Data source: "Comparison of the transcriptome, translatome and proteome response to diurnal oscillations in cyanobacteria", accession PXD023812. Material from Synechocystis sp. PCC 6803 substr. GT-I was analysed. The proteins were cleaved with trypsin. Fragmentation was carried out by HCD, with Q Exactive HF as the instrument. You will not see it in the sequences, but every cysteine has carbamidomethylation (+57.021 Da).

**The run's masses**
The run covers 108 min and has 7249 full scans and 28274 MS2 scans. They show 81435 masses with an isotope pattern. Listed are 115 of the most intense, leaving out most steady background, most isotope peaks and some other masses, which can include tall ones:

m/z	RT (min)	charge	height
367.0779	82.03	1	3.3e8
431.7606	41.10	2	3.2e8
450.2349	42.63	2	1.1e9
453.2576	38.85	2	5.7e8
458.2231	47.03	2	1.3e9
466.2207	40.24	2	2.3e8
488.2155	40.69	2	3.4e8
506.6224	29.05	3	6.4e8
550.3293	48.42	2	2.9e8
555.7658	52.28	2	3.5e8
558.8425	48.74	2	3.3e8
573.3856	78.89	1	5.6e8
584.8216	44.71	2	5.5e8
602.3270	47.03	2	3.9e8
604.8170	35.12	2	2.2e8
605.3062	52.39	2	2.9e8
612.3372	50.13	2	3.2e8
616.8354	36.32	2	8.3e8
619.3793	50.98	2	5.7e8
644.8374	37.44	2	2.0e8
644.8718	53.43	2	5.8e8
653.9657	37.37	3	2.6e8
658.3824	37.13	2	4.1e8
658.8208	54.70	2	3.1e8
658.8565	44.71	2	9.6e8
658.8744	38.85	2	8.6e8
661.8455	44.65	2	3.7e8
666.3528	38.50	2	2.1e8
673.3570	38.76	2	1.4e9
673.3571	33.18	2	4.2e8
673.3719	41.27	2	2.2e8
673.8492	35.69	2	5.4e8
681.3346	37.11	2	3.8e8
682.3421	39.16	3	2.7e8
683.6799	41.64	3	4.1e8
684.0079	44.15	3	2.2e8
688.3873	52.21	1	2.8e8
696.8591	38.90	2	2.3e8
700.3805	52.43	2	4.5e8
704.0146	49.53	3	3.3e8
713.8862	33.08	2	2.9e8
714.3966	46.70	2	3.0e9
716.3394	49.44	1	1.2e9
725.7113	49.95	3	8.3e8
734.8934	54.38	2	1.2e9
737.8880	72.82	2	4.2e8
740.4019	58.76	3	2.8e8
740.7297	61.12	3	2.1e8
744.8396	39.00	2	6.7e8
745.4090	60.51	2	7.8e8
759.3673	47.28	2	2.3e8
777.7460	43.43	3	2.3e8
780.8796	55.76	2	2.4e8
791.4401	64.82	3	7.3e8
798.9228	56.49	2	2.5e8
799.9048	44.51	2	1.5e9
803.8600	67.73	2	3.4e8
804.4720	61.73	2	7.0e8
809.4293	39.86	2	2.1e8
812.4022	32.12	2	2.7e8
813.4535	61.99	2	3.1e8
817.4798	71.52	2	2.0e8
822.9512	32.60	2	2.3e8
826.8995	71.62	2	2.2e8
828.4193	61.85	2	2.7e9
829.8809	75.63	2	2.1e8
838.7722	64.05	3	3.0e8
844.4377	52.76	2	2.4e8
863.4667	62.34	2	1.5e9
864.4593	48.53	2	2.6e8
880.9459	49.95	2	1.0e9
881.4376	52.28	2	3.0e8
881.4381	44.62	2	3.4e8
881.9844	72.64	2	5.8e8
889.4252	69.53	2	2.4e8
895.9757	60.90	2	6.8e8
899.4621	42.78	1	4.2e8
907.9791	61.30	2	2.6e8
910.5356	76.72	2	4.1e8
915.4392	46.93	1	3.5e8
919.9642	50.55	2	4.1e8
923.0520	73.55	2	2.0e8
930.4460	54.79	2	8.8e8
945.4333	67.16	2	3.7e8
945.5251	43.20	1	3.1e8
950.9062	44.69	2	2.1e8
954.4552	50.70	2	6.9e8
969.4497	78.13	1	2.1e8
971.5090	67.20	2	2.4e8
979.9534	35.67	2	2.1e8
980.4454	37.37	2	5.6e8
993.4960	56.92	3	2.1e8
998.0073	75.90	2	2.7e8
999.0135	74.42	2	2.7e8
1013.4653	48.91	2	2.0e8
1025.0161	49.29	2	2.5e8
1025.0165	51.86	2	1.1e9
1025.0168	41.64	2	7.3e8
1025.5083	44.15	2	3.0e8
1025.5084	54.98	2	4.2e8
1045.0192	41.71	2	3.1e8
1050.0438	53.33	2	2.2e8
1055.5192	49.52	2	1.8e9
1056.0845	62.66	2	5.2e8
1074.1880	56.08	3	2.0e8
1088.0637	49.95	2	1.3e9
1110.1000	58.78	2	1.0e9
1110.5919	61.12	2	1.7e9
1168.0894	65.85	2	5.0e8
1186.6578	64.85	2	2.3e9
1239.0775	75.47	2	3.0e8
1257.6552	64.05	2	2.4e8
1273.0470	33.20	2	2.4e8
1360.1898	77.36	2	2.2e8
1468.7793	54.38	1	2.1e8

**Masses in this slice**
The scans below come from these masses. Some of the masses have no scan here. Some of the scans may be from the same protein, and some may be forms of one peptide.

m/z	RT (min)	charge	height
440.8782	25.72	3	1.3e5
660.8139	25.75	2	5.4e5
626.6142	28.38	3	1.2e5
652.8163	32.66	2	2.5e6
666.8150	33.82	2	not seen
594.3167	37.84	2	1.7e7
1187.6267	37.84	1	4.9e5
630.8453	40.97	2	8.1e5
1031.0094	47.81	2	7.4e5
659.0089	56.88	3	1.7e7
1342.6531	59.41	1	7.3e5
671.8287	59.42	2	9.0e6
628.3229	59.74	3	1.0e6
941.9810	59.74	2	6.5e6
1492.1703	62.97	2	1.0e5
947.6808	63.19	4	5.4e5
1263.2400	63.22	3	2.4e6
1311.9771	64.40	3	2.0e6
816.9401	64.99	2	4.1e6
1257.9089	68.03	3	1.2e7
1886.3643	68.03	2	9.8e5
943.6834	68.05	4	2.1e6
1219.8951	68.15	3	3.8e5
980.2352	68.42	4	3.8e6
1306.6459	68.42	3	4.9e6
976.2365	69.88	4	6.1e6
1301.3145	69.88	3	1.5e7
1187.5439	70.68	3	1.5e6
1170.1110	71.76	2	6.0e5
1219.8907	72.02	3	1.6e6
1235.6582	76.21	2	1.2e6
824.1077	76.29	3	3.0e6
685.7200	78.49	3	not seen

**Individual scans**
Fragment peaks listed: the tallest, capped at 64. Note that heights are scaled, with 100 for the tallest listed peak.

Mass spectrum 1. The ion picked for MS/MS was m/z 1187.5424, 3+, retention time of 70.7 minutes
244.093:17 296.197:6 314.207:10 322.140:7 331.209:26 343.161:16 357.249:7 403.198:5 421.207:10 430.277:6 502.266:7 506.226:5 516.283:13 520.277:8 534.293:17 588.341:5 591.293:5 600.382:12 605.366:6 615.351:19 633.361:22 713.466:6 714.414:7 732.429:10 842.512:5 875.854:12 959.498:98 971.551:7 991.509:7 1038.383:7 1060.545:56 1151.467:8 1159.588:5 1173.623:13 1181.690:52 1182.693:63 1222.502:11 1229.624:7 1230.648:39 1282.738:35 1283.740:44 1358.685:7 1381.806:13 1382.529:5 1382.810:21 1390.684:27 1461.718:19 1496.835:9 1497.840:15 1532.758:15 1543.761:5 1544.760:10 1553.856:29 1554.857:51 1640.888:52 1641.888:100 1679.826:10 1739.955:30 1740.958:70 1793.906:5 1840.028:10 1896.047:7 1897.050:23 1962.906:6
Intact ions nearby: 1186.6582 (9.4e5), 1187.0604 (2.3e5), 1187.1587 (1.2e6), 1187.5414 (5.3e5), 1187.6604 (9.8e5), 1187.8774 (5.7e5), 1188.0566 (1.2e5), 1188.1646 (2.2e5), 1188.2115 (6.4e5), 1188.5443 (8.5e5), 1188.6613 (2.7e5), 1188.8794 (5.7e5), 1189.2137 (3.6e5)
Top hit: DQVYNCEELACGETVLFAACGITPGTLMEGVR, confident
Protein: D-fructose 1,6-bisphosphatase class 2/sedoheptulose 1,7-bisphosphatase (slr2094, P73922)
Ion assignments: b2+ (244.093), int TVL-H2O (296.197), int TVL (314.207), y3+ (331.209), b3+ (343.161), int GTLM (403.198), b4+ (506.226), y5+ (591.293), y9+ (959.498), b8+ (1038.383), y10+ (1060.545), b9+ (1151.467), y11+ (1173.623), b10+ (1222.502), y12+ (1230.648), b11+ (1382.529), y13+ (1390.684), y14+ (1461.718), y15+ (1532.758), y16+ (1679.826)

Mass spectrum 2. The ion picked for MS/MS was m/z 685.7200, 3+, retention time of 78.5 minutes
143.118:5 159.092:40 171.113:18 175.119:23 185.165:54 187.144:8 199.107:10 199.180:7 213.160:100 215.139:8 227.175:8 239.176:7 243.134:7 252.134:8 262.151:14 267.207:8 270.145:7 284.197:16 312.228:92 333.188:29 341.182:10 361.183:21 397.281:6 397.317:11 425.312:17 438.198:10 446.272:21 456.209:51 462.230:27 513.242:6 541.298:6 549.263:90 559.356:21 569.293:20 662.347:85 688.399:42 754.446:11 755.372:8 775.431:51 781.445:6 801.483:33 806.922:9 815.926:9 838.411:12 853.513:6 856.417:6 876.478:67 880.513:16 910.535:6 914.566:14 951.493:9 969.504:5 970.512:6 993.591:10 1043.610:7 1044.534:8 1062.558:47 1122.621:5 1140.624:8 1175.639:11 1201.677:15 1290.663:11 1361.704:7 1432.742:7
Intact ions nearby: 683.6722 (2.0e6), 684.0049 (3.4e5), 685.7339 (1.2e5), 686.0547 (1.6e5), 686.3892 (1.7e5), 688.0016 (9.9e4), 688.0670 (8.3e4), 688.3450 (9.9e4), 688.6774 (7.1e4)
Top hit: LVVIPTAADIWTLLSTGER, confident
Protein: Sll1640 protein (sll1640, P73046)
Ion assignments: W immonium (159.092), y1+ (175.119), a2+ (185.165), int TL-CO (187.144), int PT (199.107), int LL-CO (199.180), b2+ (213.160), int TL (215.139), int LL (227.175), int PTA-H2O (252.134), int PTA (270.145), b3+ (312.228), int PTAA (341.182), y3+ (361.183), a4+ (397.317), b4+ (425.312), int PTAAD (456.209), y4+ (462.230), y5+ (549.263), int PTAADI (569.293), y6+ (662.347), y7+ (775.431), y15-H2O++ (806.922), y15++ (815.926), y8+ (876.478), b9+ (880.513), b10+ (993.591), y9+ (1062.558), y10+ (1175.639), y11+ (1290.663), y12+ (1361.704), y13+ (1432.742)
Probable co-eluting peptide: VAILGATGAVGTELLELLASR/3 at m/z 685.40, with b2+ (171.113), y2+ (262.151), b3+ (284.197), y3+ (333.188), b4+ (397.281), y4+ (446.272), y5+ (559.356), y6+ (688.399), b9+ (754.446), y7+ (801.483), b10+ (853.513), b11+ (910.535), y8+ (914.566), y9+ (1043.610), b13+ (1140.624), y11+ (1201.677)

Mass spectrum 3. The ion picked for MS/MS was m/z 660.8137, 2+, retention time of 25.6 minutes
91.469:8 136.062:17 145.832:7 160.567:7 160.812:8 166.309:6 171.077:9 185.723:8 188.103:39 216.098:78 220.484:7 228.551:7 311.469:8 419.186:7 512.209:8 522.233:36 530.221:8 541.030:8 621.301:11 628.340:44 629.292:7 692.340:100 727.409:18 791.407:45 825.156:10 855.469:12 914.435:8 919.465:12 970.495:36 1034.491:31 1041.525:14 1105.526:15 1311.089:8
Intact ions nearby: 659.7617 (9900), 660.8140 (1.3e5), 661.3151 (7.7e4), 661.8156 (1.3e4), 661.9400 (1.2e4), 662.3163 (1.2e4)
Top hit: NTADQVAVEAM[Oxidation]R, confident
Protein: D-fructose 1,6-bisphosphatase class 2/sedoheptulose 1,7-bisphosphatase (slr2094, P73922)
Ion assignments: a2+ (188.103), b2+ (216.098), b5-H2O+ (512.209), y4+ (522.233), b5+ (530.221), y5+ (621.301), y6-CH4SO+ (628.340), b6+ (629.292), y6+ (692.340), y7-CH4SO+ (727.409), y7+ (791.407), y8-CH4SO+ (855.469), y8+ (919.465), y9-CH4SO+ (970.495), y9+ (1034.491), y10-CH4SO+ (1041.525), y10+ (1105.526)

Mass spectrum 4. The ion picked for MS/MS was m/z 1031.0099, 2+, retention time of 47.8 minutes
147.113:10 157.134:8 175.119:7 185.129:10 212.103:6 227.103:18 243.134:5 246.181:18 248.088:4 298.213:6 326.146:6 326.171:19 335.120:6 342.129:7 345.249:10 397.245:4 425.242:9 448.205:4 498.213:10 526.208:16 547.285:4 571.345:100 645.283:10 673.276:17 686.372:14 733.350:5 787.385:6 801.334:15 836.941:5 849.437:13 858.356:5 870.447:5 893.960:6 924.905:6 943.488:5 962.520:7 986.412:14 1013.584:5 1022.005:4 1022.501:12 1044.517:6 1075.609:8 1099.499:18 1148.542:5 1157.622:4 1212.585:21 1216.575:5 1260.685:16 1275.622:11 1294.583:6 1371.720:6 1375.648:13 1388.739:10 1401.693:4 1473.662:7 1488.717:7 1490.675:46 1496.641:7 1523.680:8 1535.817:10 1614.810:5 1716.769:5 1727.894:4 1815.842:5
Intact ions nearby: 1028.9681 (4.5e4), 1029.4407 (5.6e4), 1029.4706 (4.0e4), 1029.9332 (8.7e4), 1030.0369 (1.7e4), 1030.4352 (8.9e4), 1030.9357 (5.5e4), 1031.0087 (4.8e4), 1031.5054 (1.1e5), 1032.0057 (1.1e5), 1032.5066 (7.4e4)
Top hit: unidentified

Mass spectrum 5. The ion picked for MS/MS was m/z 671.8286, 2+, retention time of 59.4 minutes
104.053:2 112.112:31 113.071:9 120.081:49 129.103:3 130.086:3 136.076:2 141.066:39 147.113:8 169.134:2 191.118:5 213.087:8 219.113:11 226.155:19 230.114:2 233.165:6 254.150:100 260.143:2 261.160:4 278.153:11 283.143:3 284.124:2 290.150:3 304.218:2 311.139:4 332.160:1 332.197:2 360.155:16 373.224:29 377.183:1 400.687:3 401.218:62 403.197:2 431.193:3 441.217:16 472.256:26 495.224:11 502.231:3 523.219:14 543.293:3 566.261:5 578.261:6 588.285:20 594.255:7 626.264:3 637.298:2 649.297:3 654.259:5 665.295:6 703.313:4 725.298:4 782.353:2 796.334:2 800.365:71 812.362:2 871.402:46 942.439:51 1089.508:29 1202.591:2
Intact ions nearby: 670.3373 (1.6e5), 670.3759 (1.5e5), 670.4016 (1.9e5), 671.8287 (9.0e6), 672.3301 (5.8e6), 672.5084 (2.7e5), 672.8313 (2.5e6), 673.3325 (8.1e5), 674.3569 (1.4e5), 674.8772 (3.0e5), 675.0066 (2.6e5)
Top hit: [Delta:H(2)C(2)]-GGLFAAPDFYMK, fairly confident
Protein: D-fructose 1,6-bisphosphatase class 2/sedoheptulose 1,7-bisphosphatase (slr2094, P73922)
Ion assignments: M immonium (104.053), a2+ (113.071), F immonium (120.081), y1-H2O+ (129.103), y1-NH3+ (130.086), Y immonium (136.076), b2+ (141.066), y1+ (147.113), int FA-CO (191.118), int PD (213.087), int FA (219.113), a3+ (226.155), int LF-CO (233.165), b3+ (254.150), y2-H2O+ (260.143), int LF (261.160), y2+ (278.153), int FY-CO (283.143), int APD (284.124), int FAA (290.150), int FY (311.139), int LFA (332.197), int PDF (360.155), a4+ (373.224), y6++ (400.687), b4+ (401.218), int APDF (431.193), y3+ (441.217), b5+ (472.256), int PDFY (523.219), b6+ (543.293), y4+ (588.285), int PDFYM (654.259), y5+ (703.313), y6-H2O+ (782.353), y6+ (800.365), y7+ (871.402), y8+ (942.439), y9+ (1089.508), y10+ (1202.591)

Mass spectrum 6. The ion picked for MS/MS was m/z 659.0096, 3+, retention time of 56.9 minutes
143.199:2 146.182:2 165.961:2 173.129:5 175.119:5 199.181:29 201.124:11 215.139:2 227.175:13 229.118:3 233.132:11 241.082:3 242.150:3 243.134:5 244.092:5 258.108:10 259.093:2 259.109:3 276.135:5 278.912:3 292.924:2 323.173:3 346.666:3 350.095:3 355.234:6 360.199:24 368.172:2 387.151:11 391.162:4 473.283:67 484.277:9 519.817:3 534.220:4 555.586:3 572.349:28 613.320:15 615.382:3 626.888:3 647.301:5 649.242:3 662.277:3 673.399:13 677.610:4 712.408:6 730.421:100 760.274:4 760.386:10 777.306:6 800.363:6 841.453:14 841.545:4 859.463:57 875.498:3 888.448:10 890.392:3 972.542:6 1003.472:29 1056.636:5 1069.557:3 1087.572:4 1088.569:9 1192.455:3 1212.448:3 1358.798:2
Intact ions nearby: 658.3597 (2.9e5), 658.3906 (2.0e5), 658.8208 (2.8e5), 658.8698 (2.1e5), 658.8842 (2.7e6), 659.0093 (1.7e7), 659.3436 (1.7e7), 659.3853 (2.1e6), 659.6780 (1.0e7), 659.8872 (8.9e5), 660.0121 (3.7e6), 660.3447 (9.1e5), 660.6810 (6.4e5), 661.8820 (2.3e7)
Top hit: IIQEEFQDLEGTVLNAR, confident
Protein: Transcription termination/antitermination protein NusA (nusA, P72688)
Ion assignments: int TV-CO (173.129), y1+ (175.119), a2+ (199.181), int TV (201.124), int LE-CO (215.139), b2+ (227.175), int DL (229.118), int EE-H2O (241.082), int IQ (242.150), int LE (243.134), int QD (244.092), int QE (258.108), int EE (259.093), int FQ (276.135), b3+ (355.234), y3+ (360.199), int QEE (387.151), int FQD (391.162), y4+ (473.283), b4+ (484.277), int QEEF (534.220), y5+ (572.349), b5+ (613.320), y6+ (673.399), y7-H2O+ (712.408), y7+ (730.421), b6+ (760.386), y8-H2O+ (841.453), y8+ (859.463), b7+ (888.448), y9+ (972.542), b8+ (1003.472), y10-H2O+ (1069.557), y10+ (1087.572)

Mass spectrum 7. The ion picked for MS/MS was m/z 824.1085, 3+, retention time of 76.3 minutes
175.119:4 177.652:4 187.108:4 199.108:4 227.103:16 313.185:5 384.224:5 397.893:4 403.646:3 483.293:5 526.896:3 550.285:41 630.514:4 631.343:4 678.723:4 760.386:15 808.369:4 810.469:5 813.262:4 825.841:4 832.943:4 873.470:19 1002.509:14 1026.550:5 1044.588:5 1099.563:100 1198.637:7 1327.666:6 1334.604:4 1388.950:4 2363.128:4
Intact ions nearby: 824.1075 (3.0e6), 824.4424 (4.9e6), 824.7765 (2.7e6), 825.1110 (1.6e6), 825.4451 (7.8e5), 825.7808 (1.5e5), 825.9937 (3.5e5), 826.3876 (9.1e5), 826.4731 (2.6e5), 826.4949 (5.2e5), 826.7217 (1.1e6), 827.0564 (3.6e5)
Top hit: AAAGLVVDLFSVEVPEIEEEVVR, confident
Protein: Transcription termination/antitermination protein NusA (nusA, P72688)
Ion assignments: y1+ (175.119), int SV (187.108), int PE-CO (199.108), int PE (227.103), int AAGL (313.185), b5+ (384.224), b6+ (483.293), y9++ (550.285), y5+ (631.343), y6+ (760.386), b9+ (810.469), y7+ (873.470), y8+ (1002.509), b11-H2O+ (1026.550), y9+ (1099.563), y10+ (1198.637), y11+ (1327.666)

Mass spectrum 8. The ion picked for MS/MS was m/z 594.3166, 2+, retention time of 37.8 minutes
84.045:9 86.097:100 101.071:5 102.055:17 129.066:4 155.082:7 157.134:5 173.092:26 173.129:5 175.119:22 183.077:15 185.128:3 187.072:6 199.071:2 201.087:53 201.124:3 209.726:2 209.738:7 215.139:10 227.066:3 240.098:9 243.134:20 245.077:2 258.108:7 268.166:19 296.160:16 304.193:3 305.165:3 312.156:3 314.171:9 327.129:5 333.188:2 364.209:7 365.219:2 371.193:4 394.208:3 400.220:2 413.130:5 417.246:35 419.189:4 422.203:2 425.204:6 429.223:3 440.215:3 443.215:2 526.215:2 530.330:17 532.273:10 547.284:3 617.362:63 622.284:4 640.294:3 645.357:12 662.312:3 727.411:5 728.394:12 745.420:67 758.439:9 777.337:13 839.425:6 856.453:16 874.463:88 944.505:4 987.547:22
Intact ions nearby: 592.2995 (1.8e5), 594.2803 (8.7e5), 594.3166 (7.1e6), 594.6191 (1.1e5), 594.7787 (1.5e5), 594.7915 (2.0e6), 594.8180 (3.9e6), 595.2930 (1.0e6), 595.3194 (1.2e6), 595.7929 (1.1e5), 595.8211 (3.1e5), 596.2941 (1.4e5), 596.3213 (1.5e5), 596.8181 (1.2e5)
Top hit: EAIEQSILER, confident
Protein: Transcription termination/antitermination protein NusA (nusA, P72688)
Ion assignments: E-H2O immonium (84.045), L/I immonium (86.097), Q immonium (101.071), a1+ (102.055), int AI-CO (157.134), a2+ (173.092), int SI-CO (173.129), y1+ (175.119), b2-H2O+ (183.077), int AI (185.128), b2+ (201.087), int SI (201.124), int IE-CO (215.139), int EQ-H2O (240.098), int IE (243.134), int EQ (258.108), b3-H2O+ (296.160), b3+ (314.171), y6-H2O++ (364.209), int IEQ (371.193), y3-NH3+ (400.220), y3+ (417.246), b4-H2O+ (425.204), y7-NH3++ (429.223), b4+ (443.215), y4+ (530.330), y5+ (617.362), b6-H2O+ (640.294), y6-H2O+ (727.411), y6-NH3+ (728.394), y6+ (745.420), y7-H2O+ (856.453), y7+ (874.463), y8+ (987.547)
Probable co-eluting peptide: EDGELIIDER/2 at m/z 594.79, with b2+ (245.077), y3+ (419.189), y4+ (532.273), y5+ (645.357), y6+ (758.439), y8+ (944.505)

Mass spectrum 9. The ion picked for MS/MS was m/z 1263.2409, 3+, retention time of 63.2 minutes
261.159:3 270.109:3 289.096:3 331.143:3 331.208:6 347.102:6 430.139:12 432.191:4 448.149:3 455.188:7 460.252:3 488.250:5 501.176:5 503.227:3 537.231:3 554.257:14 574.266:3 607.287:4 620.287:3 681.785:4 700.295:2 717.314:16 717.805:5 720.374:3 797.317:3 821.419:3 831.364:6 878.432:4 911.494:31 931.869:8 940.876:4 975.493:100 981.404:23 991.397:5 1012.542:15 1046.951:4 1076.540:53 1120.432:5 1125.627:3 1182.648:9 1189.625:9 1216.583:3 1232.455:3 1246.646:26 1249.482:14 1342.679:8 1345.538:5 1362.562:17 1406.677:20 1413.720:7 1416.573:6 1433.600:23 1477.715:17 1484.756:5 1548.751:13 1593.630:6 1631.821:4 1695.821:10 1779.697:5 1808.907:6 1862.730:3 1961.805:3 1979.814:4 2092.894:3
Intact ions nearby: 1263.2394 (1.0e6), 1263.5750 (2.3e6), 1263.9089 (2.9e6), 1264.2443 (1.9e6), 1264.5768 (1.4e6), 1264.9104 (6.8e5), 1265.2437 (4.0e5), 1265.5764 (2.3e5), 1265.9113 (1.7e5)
Top hit: NPDQVYNCEELACGETVLFAACGITPGTLM[Oxidation]EGVR, confident
Protein: D-fructose 1,6-bisphosphatase class 2/sedoheptulose 1,7-bisphosphatase (slr2094, P73922)
Ion assignments: int LF (261.159), int ACG (289.096), int CGI (331.143), y3+ (331.208), int CGE (347.102), int CGIT (432.191), int CGET (448.149), b4+ (455.188), y4+ (460.252), y9++ (488.250), b5-NH3+ (537.231), b5+ (554.257), y5+ (607.287), b6-NH3+ (700.295), b6+ (717.314), y6+ (720.374), y7+ (821.419), b7+ (831.364), y8+ (878.432), y9-CH4SO+ (911.494), y9+ (975.493), b8+ (991.397), y10-CH4SO+ (1012.542), y10+ (1076.540), b9+ (1120.432), y11-CH4SO+ (1125.627), y12-CH4SO+ (1182.648), y11+ (1189.625), b10-NH3+ (1232.455), y12+ (1246.646), b10+ (1249.482), y13-CH4SO+ (1342.679), b11-NH3+ (1345.538), b11+ (1362.562), y13+ (1406.677), y14-CH4SO+ (1413.720), b12-NH3+ (1416.573), b12+ (1433.600), y14+ (1477.715), y15-CH4SO+ (1484.756), y15+ (1548.751), b13+ (1593.630), y16-CH4SO+ (1631.821), y16+ (1695.821), b15+ (1779.697), y17+ (1808.907), b16-H2O+ (1862.730), b17-H2O+ (1961.805), b17+ (1979.814), b18+ (2092.894)

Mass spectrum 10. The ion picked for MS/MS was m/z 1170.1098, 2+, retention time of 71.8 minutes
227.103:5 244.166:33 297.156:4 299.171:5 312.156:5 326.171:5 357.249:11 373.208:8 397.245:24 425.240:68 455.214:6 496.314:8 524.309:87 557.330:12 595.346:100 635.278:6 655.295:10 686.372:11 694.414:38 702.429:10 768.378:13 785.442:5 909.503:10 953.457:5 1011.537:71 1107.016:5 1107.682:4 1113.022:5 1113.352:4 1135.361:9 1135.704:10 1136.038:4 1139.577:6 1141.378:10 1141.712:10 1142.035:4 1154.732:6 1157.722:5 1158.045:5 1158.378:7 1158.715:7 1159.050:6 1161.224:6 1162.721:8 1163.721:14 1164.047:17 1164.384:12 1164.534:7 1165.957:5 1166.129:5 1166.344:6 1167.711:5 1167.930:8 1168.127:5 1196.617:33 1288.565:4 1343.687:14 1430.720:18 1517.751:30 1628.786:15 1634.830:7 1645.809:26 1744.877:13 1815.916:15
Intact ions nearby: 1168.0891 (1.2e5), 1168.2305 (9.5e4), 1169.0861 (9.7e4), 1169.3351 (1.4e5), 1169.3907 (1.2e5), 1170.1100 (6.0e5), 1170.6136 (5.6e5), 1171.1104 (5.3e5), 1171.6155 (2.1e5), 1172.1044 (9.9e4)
Top hit: [Gln->pyro-Glu]-QSIIVAVQSSFGQPEVEAELPK, confident
Protein: Transcription termination/antitermination protein NusA (nusA, P72688)
Ion assignments: int PE (227.103), y2+ (244.166), int AVQ (299.171), b3+ (312.156), int PEV (326.171), y3+ (357.249), a4+ (397.245), b4+ (425.240), int PEVE (455.214), a5+ (496.314), b5+ (524.309), y5+ (557.330), b6+ (595.346), int PEVEAE (655.295), y6+ (686.372), b7+ (694.414), y7+ (785.442), b9+ (909.503), y9+ (1011.537), y11+ (1196.617), y12+ (1343.687), y13+ (1430.720), y14+ (1517.751), y15-NH3+ (1628.786), y15+ (1645.809), y16+ (1744.877), y17+ (1815.916)

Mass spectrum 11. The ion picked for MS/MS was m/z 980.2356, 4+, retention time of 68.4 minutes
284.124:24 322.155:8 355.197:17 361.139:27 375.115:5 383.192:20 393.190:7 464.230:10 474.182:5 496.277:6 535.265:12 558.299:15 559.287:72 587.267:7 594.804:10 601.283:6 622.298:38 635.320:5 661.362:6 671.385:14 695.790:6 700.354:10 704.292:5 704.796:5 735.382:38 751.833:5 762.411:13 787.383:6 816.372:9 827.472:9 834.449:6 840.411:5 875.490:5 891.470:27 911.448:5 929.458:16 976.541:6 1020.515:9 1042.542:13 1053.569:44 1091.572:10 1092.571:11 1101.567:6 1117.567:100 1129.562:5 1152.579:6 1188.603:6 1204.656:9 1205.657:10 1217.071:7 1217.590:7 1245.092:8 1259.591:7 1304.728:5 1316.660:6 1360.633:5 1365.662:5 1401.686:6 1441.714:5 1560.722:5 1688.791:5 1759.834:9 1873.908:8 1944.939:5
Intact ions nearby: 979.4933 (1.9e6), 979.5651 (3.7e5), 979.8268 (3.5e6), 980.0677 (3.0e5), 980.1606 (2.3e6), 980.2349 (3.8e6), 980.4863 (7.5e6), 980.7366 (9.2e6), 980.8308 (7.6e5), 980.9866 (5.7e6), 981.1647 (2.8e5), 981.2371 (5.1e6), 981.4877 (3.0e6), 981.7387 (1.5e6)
Top hit: LISDGDVSAAISCAFSGTNIHALMGIGAAPEGVISAAAM[Oxidation]R, confident
Protein: D-fructose 1,6-bisphosphatase class 2/sedoheptulose 1,7-bisphosphatase (slr2094, P73922)
Ion assignments: int PEG (284.124), y2+ (322.155), int SDGD (375.115), int PEGV (383.192), y3+ (393.190), y4+ (464.230), int PEGVI (496.277), y5+ (535.265), y6-CH4SO+ (558.299), y11++ (559.287), y12++ (594.804), b6+ (601.283), y6+ (622.298), y7-CH4SO+ (671.385), b7+ (700.354), y7+ (735.382), b8+ (787.383), y9-CH4SO+ (827.472), y8+ (834.449), b9-H2O+ (840.411), y9+ (891.470), b10-H2O+ (911.448), b10+ (929.458), y10+ (1020.515), b11+ (1042.542), y11-CH4SO+ (1053.569), y11+ (1117.567), y12+ (1188.603), b25++ (1245.092), y14+ (1316.660), b14+ (1360.633), b28++ (1365.662)

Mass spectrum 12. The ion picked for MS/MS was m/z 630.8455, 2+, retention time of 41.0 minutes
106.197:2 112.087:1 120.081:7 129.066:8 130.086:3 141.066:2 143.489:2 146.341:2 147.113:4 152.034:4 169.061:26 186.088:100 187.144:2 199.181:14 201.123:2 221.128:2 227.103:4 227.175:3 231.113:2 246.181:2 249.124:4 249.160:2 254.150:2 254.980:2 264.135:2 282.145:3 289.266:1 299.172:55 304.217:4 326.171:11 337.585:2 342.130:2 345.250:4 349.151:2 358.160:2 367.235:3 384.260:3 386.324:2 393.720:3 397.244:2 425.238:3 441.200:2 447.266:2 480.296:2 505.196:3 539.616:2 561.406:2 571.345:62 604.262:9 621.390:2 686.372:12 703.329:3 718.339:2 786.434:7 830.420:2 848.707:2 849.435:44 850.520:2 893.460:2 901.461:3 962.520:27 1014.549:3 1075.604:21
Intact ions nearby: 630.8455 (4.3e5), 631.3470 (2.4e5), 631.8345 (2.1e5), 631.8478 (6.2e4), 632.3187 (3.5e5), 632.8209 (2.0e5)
Top hit: GQLIYDPEVVK, confident
Protein: D-fructose 1,6-bisphosphatase class 2/sedoheptulose 1,7-bisphosphatase (slr2094, P73922)
Ion assignments: y1-NH3+ (130.086), y1+ (147.113), b2-NH3+ (169.061), b2+ (186.088), int LI-CO (199.181), int PE (227.103), int LI (227.175), y2+ (246.181), b3-NH3+ (282.145), b3+ (299.172), int PEV (326.171), int DPE (342.130), y3+ (345.250), int PEVV (425.238), int DPEV (441.200), int YDPE (505.196), y5+ (571.345), y6+ (686.372), y7+ (849.435), y8+ (962.520), y9+ (1075.604)

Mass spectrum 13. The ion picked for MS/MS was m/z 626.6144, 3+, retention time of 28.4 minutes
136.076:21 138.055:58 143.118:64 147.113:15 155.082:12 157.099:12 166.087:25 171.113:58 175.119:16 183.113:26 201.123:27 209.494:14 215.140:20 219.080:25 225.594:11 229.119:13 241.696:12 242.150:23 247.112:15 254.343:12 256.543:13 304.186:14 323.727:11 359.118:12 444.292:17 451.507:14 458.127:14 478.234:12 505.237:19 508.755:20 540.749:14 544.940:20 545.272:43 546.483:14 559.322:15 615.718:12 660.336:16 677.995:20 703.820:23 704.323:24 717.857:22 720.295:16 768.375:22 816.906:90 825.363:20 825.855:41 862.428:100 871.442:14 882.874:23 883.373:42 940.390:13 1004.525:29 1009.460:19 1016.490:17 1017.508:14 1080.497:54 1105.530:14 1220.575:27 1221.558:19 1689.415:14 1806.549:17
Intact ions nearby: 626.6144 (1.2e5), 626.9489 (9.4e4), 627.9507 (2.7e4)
Top hit: LN[Deamidated]DQDADAYYNRGYAK, leaning
Protein: Mitochondrial outer membrane 72K protein (mom72, P72802), if the peptide is right
Ion assignments: Y immonium (136.076), y1+ (147.113), a2+ (201.123), b2+ (229.119), y12++ (703.820), y12++ isotope (704.323), y14++ (825.363), y7+ (871.442), y15++ (882.874), y15++ isotope (883.373), y9+ (1105.530), y10+ (1220.575)

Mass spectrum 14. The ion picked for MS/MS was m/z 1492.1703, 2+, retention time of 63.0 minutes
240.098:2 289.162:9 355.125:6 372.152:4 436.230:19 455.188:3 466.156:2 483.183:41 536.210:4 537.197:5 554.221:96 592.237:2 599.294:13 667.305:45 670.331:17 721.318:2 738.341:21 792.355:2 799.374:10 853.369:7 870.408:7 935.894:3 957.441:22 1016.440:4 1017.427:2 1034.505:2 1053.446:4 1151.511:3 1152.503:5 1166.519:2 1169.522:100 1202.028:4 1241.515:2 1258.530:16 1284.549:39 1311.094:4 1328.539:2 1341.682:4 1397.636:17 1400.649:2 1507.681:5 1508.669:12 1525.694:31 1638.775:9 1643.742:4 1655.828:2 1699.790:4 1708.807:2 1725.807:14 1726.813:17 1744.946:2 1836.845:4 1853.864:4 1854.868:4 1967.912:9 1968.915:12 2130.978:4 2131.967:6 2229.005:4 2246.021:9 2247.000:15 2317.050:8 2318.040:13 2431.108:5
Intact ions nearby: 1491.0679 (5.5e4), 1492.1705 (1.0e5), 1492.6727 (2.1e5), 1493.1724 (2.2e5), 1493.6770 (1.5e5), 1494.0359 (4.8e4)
Top hit: [Gln->pyro-Glu]-QDQQALADYNQSIQLDPDSAEAYFNR, confident
Protein: Mitochondrial outer membrane 72K protein (mom72, P72802)
Ion assignments: y2+ (289.162), b3+ (355.125), int DQQ (372.152), y3+ (436.230), a4+ (455.188), b4-NH3+ (466.156), b4+ (483.183), b5-H2O+ (536.210), b5-NH3+ (537.197), b5+ (554.221), y4+ (599.294), b6+ (667.305), y5+ (670.331), b7-NH3+ (721.318), b7+ (738.341), y6+ (799.374), b8+ (853.369), y7+ (870.408), y8+ (957.441), b9+ (1016.440), y10-H2O+ (1151.511), y10-NH3+ (1152.503), y10+ (1169.522), b11-NH3+ (1241.515), b11+ (1258.530), y11+ (1284.549), b12-NH3+ (1328.539), y12+ (1397.636), y13-H2O+ (1507.681), y13-NH3+ (1508.669), y13+ (1525.694), y14+ (1638.775), b15+ (1699.790), y15+ (1725.807), y15+ isotope (1726.813), y16-NH3+ (1836.845), y16+ (1853.864), y16+ isotope (1854.868), y17+ (1967.912), y17+ isotope (1968.915), y18+ (2130.978), y18+ isotope (2131.967), y20+ (2317.050), y20+ isotope (2318.040)

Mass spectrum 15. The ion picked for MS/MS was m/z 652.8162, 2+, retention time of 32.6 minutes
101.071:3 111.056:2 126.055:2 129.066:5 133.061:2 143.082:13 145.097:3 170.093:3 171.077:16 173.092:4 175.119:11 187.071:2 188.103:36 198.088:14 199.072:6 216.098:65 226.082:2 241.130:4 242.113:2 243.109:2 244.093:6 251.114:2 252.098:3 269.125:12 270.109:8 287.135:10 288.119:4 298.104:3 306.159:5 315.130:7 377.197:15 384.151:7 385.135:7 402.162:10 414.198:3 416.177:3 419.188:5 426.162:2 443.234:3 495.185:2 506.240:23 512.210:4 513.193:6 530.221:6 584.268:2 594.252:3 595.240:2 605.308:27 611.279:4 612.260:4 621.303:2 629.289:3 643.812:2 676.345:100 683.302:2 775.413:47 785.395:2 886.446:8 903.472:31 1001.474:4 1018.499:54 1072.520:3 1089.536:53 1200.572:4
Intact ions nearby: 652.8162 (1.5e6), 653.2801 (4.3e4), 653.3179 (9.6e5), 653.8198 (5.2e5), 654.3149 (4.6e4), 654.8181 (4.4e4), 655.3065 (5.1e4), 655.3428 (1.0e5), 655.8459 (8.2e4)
Against scan 3, the neutral mass is about 16.00 Da lighter. Shared peaks include that scan's b2+, b5+ and b6+. Moved by the same mass: scan 3's y4+ to 506.240, y5+ to 605.308, y6+ to 676.345, y7+ to 775.413, y8+ to 903.472.
Top hit: NTADQVAVEAMR, confident
Protein: D-fructose 1,6-bisphosphatase class 2/sedoheptulose 1,7-bisphosphatase (slr2094, P73922)
Ion assignments: Q immonium (101.071), int TA-CO (145.097), int TA (173.092), y1+ (175.119), int AD (187.071), a2+ (188.103), b2-H2O+ (198.088), b2-NH3+ (199.072), b2+ (216.098), int DQ (244.093), b3-H2O+ (269.125), b3-NH3+ (270.109), b3+ (287.135), int TAD (288.119), y2+ (306.159), int ADQ (315.130), y3+ (377.197), b4-H2O+ (384.151), b4-NH3+ (385.135), b4+ (402.162), int ADQV (414.198), int TADQ (416.177), y8-H2O++ (443.234), y4+ (506.240), b5-H2O+ (512.210), b5-NH3+ (513.193), b5+ (530.221), y5+ (605.308), b6-H2O+ (611.279), b6-NH3+ (612.260), b6+ (629.289), precursor-H2O++ (643.812), y6+ (676.345), b7-NH3+ (683.302), y7+ (775.413), y8-NH3+ (886.446), y8+ (903.472), y9-NH3+ (1001.474), y9+ (1018.499), y10-NH3+ (1072.520), y10+ (1089.536)

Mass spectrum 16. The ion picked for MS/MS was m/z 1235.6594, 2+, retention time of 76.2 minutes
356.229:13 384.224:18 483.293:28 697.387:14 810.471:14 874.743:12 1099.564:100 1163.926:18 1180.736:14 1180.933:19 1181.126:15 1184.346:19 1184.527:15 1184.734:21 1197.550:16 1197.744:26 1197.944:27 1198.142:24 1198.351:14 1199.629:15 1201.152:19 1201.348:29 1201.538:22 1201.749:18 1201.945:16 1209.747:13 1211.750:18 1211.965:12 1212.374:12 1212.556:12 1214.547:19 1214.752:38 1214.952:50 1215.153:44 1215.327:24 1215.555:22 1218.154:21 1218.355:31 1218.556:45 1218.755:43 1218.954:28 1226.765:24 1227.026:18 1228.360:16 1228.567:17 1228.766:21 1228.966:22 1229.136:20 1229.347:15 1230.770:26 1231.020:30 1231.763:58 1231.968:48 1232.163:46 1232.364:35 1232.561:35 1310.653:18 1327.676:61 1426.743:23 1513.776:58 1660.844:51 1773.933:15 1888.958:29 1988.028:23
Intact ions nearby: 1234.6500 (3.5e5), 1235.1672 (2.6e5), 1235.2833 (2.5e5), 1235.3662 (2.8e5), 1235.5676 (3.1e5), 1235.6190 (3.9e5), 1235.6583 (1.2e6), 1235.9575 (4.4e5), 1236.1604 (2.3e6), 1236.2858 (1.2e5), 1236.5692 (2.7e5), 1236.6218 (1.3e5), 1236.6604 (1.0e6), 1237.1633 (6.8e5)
The same neutral mass as scan 7, in a different charge state and at about the same time. Recurring here: that scan's b5+, b6+, b9+, y9+ and y11+.
Top hit: AAAGLVVDLFSVEVPEIEEEVVR, fairly confident
Protein: Transcription termination/antitermination protein NusA (nusA, P72688)
Ion assignments: y3-NH3+ (356.229), b5+ (384.224), b6+ (483.293), b8+ (697.387), b9+ (810.471), y9+ (1099.564), y11-NH3+ (1310.653), y11+ (1327.676), y12+ (1426.743), y13+ (1513.776), y14+ (1660.844), y15+ (1773.933), y16+ (1888.958), y17+ (1988.028)

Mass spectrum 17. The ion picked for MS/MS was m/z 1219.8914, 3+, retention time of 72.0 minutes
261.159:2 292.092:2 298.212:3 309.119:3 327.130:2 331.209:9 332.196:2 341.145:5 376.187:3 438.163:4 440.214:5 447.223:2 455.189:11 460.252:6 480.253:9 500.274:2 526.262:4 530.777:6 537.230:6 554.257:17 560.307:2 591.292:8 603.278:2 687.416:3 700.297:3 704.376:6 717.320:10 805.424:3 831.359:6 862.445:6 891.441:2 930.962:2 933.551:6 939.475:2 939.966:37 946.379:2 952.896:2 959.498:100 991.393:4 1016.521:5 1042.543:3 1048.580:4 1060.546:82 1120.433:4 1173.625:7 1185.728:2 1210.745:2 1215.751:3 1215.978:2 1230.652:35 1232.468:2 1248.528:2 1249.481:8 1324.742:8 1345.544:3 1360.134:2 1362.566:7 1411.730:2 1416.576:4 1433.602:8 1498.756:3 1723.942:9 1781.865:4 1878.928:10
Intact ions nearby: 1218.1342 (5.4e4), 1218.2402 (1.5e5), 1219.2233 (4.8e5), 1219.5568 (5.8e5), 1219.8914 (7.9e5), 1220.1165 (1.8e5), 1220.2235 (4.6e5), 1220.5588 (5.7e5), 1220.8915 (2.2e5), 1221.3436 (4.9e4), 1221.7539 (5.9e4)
Compared with scan 1, the neutral mass is about 97.05 Da heavier. The peaks in common include that scan's y3+, y5+, y9+, y10+, y11+ and y12+. Moved by the same mass: that scan's b2+ to 341.145 (b3+ here), b3+ to 440.214 (b4+ here), b4+ to 603.278 (b5+ here), b9+ to 1248.528 (b10+ here).
Top hit: PDQVYNCEELACGETVLFAACGITPGTLMEGVR, fairly confident
Protein: D-fructose 1,6-bisphosphatase class 2/sedoheptulose 1,7-bisphosphatase (slr2094, P73922)
Ion assignments: int LF (261.159), y3+ (331.209), int LFA (332.196), b3+ (341.145), b4+ (440.214), y4+ (460.252), y9++ (480.253), y10++ (530.777), y5+ (591.292), b5+ (603.278), b6-NH3+ (700.297), y6+ (704.376), b6+ (717.320), y7+ (805.424), y8+ (862.445), y9+ (959.498), y10-H2O+ (1042.543), y10+ (1060.546), y11+ (1173.625), y12+ (1230.652), b10+ (1248.528)

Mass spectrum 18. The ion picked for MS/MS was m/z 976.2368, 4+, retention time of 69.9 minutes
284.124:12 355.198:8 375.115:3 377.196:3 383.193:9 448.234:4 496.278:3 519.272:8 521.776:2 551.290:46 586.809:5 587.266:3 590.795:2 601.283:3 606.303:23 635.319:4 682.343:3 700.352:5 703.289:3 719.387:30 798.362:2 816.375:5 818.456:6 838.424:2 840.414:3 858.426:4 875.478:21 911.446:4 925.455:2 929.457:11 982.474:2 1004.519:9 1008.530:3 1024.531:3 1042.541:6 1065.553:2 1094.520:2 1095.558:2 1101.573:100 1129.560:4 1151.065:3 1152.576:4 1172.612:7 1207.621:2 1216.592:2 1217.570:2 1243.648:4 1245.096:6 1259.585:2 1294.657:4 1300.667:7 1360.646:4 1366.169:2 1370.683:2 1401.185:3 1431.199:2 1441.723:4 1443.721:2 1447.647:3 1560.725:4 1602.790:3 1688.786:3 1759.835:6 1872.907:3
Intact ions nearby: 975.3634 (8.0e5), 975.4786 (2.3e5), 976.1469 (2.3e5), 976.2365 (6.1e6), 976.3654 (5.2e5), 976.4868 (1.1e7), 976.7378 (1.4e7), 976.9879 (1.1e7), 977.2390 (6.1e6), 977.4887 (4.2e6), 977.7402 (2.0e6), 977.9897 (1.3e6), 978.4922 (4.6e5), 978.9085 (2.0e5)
Against scan 11, the neutral mass is about 16.00 Da lighter. Recurring here: that scan's b6+, b7+, b10+, b11+, b14+ and b25++. Moved by the same mass: that scan's y3+ to 377.196, y4+ to 448.234, y5+ to 519.272, y6+ to 606.303, y7+ to 719.387.
Top hit: LISDGDVSAAISCAFSGTNIHALMGIGAAPEGVISAAAMR, confident
Protein: D-fructose 1,6-bisphosphatase class 2/sedoheptulose 1,7-bisphosphatase (slr2094, P73922)
Ion assignments: int PEG (284.124), int SDGD (375.115), y3+ (377.196), int PEGV (383.193), y4+ (448.234), int PEGVI (496.278), y5+ (519.272), y11++ (551.290), y12++ (586.809), b6+ (601.283), y6+ (606.303), b7-H2O+ (682.343), b7+ (700.352), y7+ (719.387), y8+ (818.456), b9-H2O+ (840.414), b9+ (858.426), y9+ (875.478), b10-H2O+ (911.446), b10+ (929.457), y10+ (1004.519), b11-H2O+ (1024.531), b11+ (1042.541), b22++ (1094.520), y11+ (1101.573), b23++ (1151.065), y12+ (1172.612), b24++ (1216.592), y13+ (1243.648), b25++ (1245.096), y14+ (1300.667), b14+ (1360.646), b29++ (1401.185)

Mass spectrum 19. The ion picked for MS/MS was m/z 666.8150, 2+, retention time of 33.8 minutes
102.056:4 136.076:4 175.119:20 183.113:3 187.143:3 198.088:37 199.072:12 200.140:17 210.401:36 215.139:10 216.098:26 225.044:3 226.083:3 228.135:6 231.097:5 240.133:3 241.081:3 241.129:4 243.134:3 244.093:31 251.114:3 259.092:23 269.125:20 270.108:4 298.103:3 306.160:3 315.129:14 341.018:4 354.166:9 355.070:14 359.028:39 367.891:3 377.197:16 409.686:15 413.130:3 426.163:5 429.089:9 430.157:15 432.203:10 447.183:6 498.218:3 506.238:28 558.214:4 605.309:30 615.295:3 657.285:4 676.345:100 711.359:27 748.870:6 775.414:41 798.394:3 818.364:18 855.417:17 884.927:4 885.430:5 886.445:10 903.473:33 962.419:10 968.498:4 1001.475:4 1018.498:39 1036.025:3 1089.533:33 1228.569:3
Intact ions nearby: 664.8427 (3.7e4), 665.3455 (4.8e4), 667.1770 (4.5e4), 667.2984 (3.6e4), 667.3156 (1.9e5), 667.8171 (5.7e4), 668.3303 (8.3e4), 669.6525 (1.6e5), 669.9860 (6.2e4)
Top hit: [Formyl]-NTADQVAVEAMR, tentative / NT[Formyl]ADQVAVEAMR, tentative
Same sequence; the site is what is uncertain.
Protein: D-fructose 1,6-bisphosphatase class 2/sedoheptulose 1,7-bisphosphatase (slr2094, P73922)
Ion assignments, assuming the first: E immonium (102.056), y1+ (175.119), int QV-CO (200.140), a2+ (216.098), b2-H2O+ (226.083), int QV (228.135), b2+ (244.093), b3-NH3+ (298.103), y2+ (306.160), b3+ (315.129), y3+ (377.197), b4-NH3+ (413.130), b4+ (430.157), y4+ (506.238), b5+ (558.214), y5+ (605.309), b6+ (657.285), y6+ (676.345), y7+ (775.414), y8-NH3+ (886.445), y8+ (903.473), y9-NH3+ (1001.475), y9+ (1018.498), y10+ (1089.533)

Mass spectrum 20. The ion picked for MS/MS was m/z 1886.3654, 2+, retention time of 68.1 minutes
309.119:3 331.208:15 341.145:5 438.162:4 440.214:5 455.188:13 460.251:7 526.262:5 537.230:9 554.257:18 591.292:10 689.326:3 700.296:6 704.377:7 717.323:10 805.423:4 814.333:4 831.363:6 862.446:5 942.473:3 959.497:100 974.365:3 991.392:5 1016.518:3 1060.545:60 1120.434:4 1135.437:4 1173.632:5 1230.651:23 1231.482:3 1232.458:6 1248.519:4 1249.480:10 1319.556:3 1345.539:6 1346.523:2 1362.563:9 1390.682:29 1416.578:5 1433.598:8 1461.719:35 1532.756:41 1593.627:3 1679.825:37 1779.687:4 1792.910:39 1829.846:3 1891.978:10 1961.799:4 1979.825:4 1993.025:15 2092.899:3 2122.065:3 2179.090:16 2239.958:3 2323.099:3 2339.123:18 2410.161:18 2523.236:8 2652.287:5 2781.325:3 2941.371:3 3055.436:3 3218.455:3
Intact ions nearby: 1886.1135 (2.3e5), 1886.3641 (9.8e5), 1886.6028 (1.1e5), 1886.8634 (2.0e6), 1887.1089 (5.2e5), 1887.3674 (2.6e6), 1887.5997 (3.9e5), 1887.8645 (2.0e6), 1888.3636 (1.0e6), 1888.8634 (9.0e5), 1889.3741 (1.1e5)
Relative to scan 9, the neutral mass is about 15.98 Da lighter. Recurring here: scan 9's b11+, b12+, b13+, b15+, b17+, b18+, y3+ and y4+. Moved by the same mass: that scan's y5+ to 591.292, y6+ to 704.377, y7+ to 805.423, y8+ to 862.446, y9+ to 959.497.
Top hit: NPDQVYNCEELACGETVLFAACGITPGTLMEGVR, confident
Protein: D-fructose 1,6-bisphosphatase class 2/sedoheptulose 1,7-bisphosphatase (slr2094, P73922)
Ion assignments: b3-H2O+ (309.119), y3+ (331.208), int PDQ (341.145), b4-NH3+ (438.162), int PDQV (440.214), b4+ (455.188), y4+ (460.251), a5+ (526.262), b5-NH3+ (537.230), b5+ (554.257), y5+ (591.292), a6+ (689.326), b6-NH3+ (700.296), y6+ (704.377), b6+ (717.323), y7+ (805.423), b7-NH3+ (814.333), b7+ (831.363), y8+ (862.446), y9-NH3+ (942.473), y9+ (959.497), b8-NH3+ (974.365), b8+ (991.392), y10+ (1060.545), b9+ (1120.434), y11+ (1173.632), y12+ (1230.651), b10-NH3+ (1232.458), b10+ (1249.480), b11-NH3+ (1345.539), b11+ (1362.563), y13+ (1390.682), b12-NH3+ (1416.578), b12+ (1433.598), y14+ (1461.719), y15+ (1532.756), b13+ (1593.627), y16+ (1679.825), b15+ (1779.687), y17+ (1792.910), y18+ (1891.978), b17-H2O+ (1961.799), b17+ (1979.825), y19+ (1993.025), b18+ (2092.899), y20+ (2122.065), y21+ (2179.090), b19+ (2239.958), y22+ (2339.123), y23+ (2410.161), y24+ (2523.236), y25+ (2652.287), y26+ (2781.325), y27+ (2941.371), y29+ (3218.455)

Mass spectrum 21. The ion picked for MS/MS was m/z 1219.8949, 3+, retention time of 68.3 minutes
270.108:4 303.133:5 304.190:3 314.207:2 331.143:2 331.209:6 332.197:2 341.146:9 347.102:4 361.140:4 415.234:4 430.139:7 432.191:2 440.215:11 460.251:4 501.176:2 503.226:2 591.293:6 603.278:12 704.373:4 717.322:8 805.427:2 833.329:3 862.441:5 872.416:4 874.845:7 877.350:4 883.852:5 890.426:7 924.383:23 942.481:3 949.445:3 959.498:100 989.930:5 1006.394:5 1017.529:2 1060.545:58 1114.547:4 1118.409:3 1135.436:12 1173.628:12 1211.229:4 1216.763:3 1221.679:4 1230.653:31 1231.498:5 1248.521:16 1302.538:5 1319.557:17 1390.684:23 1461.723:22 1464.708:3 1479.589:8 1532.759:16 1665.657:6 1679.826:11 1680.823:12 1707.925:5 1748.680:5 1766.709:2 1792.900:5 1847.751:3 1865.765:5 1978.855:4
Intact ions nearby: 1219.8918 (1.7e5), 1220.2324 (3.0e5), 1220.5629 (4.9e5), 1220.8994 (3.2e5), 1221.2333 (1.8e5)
Same precursor as scan 17, but 4 min earlier. Recurring here: scan 17's y5+, y6+, y7+, y8+, y9+, y10+, y11+ and y12+.
Top hit: PDQVYNCEELACGETVLFAACGITPGTLMEGVR, confident
Protein: D-fructose 1,6-bisphosphatase class 2/sedoheptulose 1,7-bisphosphatase (slr2094, P73922)
Ion assignments: int TVL (314.207), int CGI (331.143), y3+ (331.209), int LFA (332.197), b3+ (341.146), int CGE (347.102), int CGIT (432.191), b4+ (440.215), y4+ (460.251), y5+ (591.293), b5+ (603.278), y6+ (704.373), b6+ (717.322), y7+ (805.427), y8+ (862.441), b7+ (877.350), y9+ (959.498), b8+ (1006.394), y10+ (1060.545), b9-NH3+ (1118.409), b9+ (1135.436), y11+ (1173.628), y12+ (1230.653), b10-NH3+ (1231.498), b10+ (1248.521), b11-NH3+ (1302.538), b11+ (1319.557), y13+ (1390.684), y14+ (1461.723), b12+ (1479.589), y15+ (1532.759), b14+ (1665.657), y16+ (1679.826), y16+ isotope (1680.823), b15-H2O+ (1748.680), b15+ (1766.709), y17+ (1792.900), b16-H2O+ (1847.751), b16+ (1865.765), b17+ (1978.855)

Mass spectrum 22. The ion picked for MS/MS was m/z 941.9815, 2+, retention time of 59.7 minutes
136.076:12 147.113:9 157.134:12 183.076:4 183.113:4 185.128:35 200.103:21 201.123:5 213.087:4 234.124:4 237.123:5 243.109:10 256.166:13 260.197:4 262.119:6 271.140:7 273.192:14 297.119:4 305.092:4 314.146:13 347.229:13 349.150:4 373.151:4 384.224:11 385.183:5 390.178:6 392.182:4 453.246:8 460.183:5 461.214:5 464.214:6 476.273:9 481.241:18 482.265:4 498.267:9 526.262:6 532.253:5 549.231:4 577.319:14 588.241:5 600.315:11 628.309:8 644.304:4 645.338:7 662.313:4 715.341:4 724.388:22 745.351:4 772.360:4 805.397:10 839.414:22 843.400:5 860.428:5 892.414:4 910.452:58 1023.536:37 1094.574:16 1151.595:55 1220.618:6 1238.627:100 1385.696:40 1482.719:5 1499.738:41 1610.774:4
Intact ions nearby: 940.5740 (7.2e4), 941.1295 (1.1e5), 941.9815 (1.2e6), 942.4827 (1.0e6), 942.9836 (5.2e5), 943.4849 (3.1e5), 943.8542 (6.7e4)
Top hit: LAAQNFSGAIADFTESIK, confident
Protein: Mitochondrial outer membrane 72K protein (mom72, P72802)
Ion assignments: y1+ (147.113), a2+ (157.134), int SI-H2O (183.113), b2+ (185.128), int AQ (200.103), int SI (201.123), int NF-CO (234.124), int QN (243.109), b3+ (256.166), y2+ (260.197), int NF (262.119), int AAQ (271.140), int AQN (314.146), y3+ (347.229), b4+ (384.224), int AAQN (385.183), int QNF (390.178), int AQNF (461.214), y4+ (476.273), b5-NH3+ (481.241), b5+ (498.267), y5+ (577.319), b6-NH3+ (628.309), b6+ (645.338), b7-NH3+ (715.341), y6+ (724.388), b8-NH3+ (772.360), y15-H2O++ (805.397), y7+ (839.414), b9-NH3+ (843.400), b9+ (860.428), y8+ (910.452), y9+ (1023.536), y10+ (1094.574), y11+ (1151.595), y12-H2O+ (1220.618), y12+ (1238.627), y13+ (1385.696), y14-NH3+ (1482.719), y14+ (1499.738), y15-NH3+ (1610.774)
Probable co-eluting peptide: GYQEAITLQPDYAEAYQNLAVTSFK/3 at m/z 940.80, with b3+ (349.150), y4+ (482.265), b5+ (549.231), b6+ (662.313)

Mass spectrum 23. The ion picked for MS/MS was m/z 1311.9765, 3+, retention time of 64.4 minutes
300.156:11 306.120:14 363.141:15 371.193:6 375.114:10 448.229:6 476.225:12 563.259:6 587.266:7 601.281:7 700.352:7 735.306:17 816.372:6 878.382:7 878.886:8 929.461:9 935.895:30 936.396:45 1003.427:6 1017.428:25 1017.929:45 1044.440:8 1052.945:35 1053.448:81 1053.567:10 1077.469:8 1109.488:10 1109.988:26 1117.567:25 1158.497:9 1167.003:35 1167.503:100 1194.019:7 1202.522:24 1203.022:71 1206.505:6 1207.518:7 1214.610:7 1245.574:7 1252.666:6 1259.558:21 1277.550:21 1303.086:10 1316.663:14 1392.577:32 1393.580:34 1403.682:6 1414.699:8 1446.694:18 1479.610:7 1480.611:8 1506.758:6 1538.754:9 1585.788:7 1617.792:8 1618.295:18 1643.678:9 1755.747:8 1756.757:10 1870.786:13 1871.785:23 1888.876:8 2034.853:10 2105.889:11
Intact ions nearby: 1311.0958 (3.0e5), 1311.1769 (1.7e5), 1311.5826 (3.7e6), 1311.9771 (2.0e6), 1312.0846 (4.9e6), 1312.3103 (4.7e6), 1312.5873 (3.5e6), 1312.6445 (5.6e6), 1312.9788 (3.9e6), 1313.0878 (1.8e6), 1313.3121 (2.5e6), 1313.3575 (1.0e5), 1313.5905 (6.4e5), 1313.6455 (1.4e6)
Relative to scan 11, the neutral mass is about 15.99 Da heavier. Shared peaks include that scan's b6+, b7+, b10+, y11+ and y14+.
Top hit: LISDGDVSAAISCAFSGTNIHALM[Oxidation]GIGAAPEGVISAAAM[Oxidation]R, tentative
Protein: D-fructose 1,6-bisphosphatase class 2/sedoheptulose 1,7-bisphosphatase (slr2094, P73922), if the peptide is right
Ion assignments: b6+ (601.281), b7+ (700.352), b10+ (929.461), y11-CH4SO+ (1053.567), y11+ (1117.567), y14-CH4SO+ (1252.666), y14+ (1316.663), y29-CH4SO++ (1414.699), y29++ (1446.694), y31-CH4SO++ (1506.758), y31++ (1538.754), y33-CH4SO++ (1585.788), y33++ (1617.792), y33++ isotope (1618.295)

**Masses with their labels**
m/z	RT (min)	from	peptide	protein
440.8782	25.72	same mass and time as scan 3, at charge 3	NTADQVAVEAM[Oxidation]R	slr2094
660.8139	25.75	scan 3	NTADQVAVEAM[Oxidation]R	slr2094
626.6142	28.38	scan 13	LN[Deamidated]DQDADAYYNRGYAK (uncertain)	mom72, if the peptide is right
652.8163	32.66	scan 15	NTADQVAVEAMR	slr2094
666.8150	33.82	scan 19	[Formyl]-NTADQVAVEAMR (site uncertain)	slr2094
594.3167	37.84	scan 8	EAIEQSILER	nusA
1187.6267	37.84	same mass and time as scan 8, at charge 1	EAIEQSILER	nusA
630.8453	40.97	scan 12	GQLIYDPEVVK	slr2094
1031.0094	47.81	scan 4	unassigned	-
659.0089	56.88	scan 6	IIQEEFQDLEGTVLNAR	nusA
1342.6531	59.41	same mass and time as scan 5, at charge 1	[Delta:H(2)C(2)]-GGLFAAPDFYMK	slr2094
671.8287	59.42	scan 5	[Delta:H(2)C(2)]-GGLFAAPDFYMK	slr2094
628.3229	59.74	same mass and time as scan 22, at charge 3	LAAQNFSGAIADFTESIK	mom72
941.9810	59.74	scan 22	LAAQNFSGAIADFTESIK	mom72
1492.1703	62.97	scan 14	[Gln->pyro-Glu]-QDQQALADYNQSIQLDPDSAEAYFNR	mom72
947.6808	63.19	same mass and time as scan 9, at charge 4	NPDQVYNCEELACGETVLFAACGITPGTLM[Oxidation]EGVR	slr2094
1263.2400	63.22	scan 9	NPDQVYNCEELACGETVLFAACGITPGTLM[Oxidation]EGVR	slr2094
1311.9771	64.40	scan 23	LISDGDVSAAISCAFSGTNIHALM[Oxidation]GIGAAPEGVISAAAM[Oxidation]R (uncertain)	slr2094, if the peptide is right
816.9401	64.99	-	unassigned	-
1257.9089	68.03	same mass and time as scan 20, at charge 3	NPDQVYNCEELACGETVLFAACGITPGTLMEGVR	slr2094
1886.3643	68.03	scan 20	NPDQVYNCEELACGETVLFAACGITPGTLMEGVR	slr2094
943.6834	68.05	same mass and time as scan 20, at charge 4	NPDQVYNCEELACGETVLFAACGITPGTLMEGVR	slr2094
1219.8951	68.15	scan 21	PDQVYNCEELACGETVLFAACGITPGTLMEGVR	slr2094
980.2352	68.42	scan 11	LISDGDVSAAISCAFSGTNIHALMGIGAAPEGVISAAAM[Oxidation]R	slr2094
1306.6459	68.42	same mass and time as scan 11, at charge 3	LISDGDVSAAISCAFSGTNIHALMGIGAAPEGVISAAAM[Oxidation]R	slr2094
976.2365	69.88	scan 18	LISDGDVSAAISCAFSGTNIHALMGIGAAPEGVISAAAMR	slr2094
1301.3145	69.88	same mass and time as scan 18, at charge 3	LISDGDVSAAISCAFSGTNIHALMGIGAAPEGVISAAAMR	slr2094
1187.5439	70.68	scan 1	DQVYNCEELACGETVLFAACGITPGTLMEGVR	slr2094
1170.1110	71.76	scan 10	[Gln->pyro-Glu]-QSIIVAVQSSFGQPEVEAELPK	nusA
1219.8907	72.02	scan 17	PDQVYNCEELACGETVLFAACGITPGTLMEGVR	slr2094
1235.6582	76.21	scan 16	AAAGLVVDLFSVEVPEIEEEVVR	nusA
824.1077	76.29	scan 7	AAAGLVVDLFSVEVPEIEEEVVR	nusA
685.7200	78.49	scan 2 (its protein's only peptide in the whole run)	LVVIPTAADIWTLLSTGER	Sll1640 protein (P73046) (rests on one peptide)

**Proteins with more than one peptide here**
- Scans 1, 3, 5, 9, 11, 12, 15, 17, 18, 19, 20 and 21: 7 peptides of D-fructose 1,6-bisphosphatase class 2/sedoheptulose 1,7-bisphosphatase (slr2094, P73922). These scans cover residues 30-41, 122-133, 195-234, 242-252 and 274-307 of its 345 residues. Scan 23 may belong here too.
- Scans 6, 7, 8, 10 and 16: 4 peptides of Transcription termination/antitermination protein NusA (nusA, P72688). These scans cover residues 142-158, 165-186, 223-245 and 380-389 of its 458 residues.
- Scans 14 and 22: 2 peptides of Mitochondrial outer membrane 72K protein (mom72, P72802). These scans cover residues 53-70 and 193-218 of its 266 residues. Scan 13 may belong here too.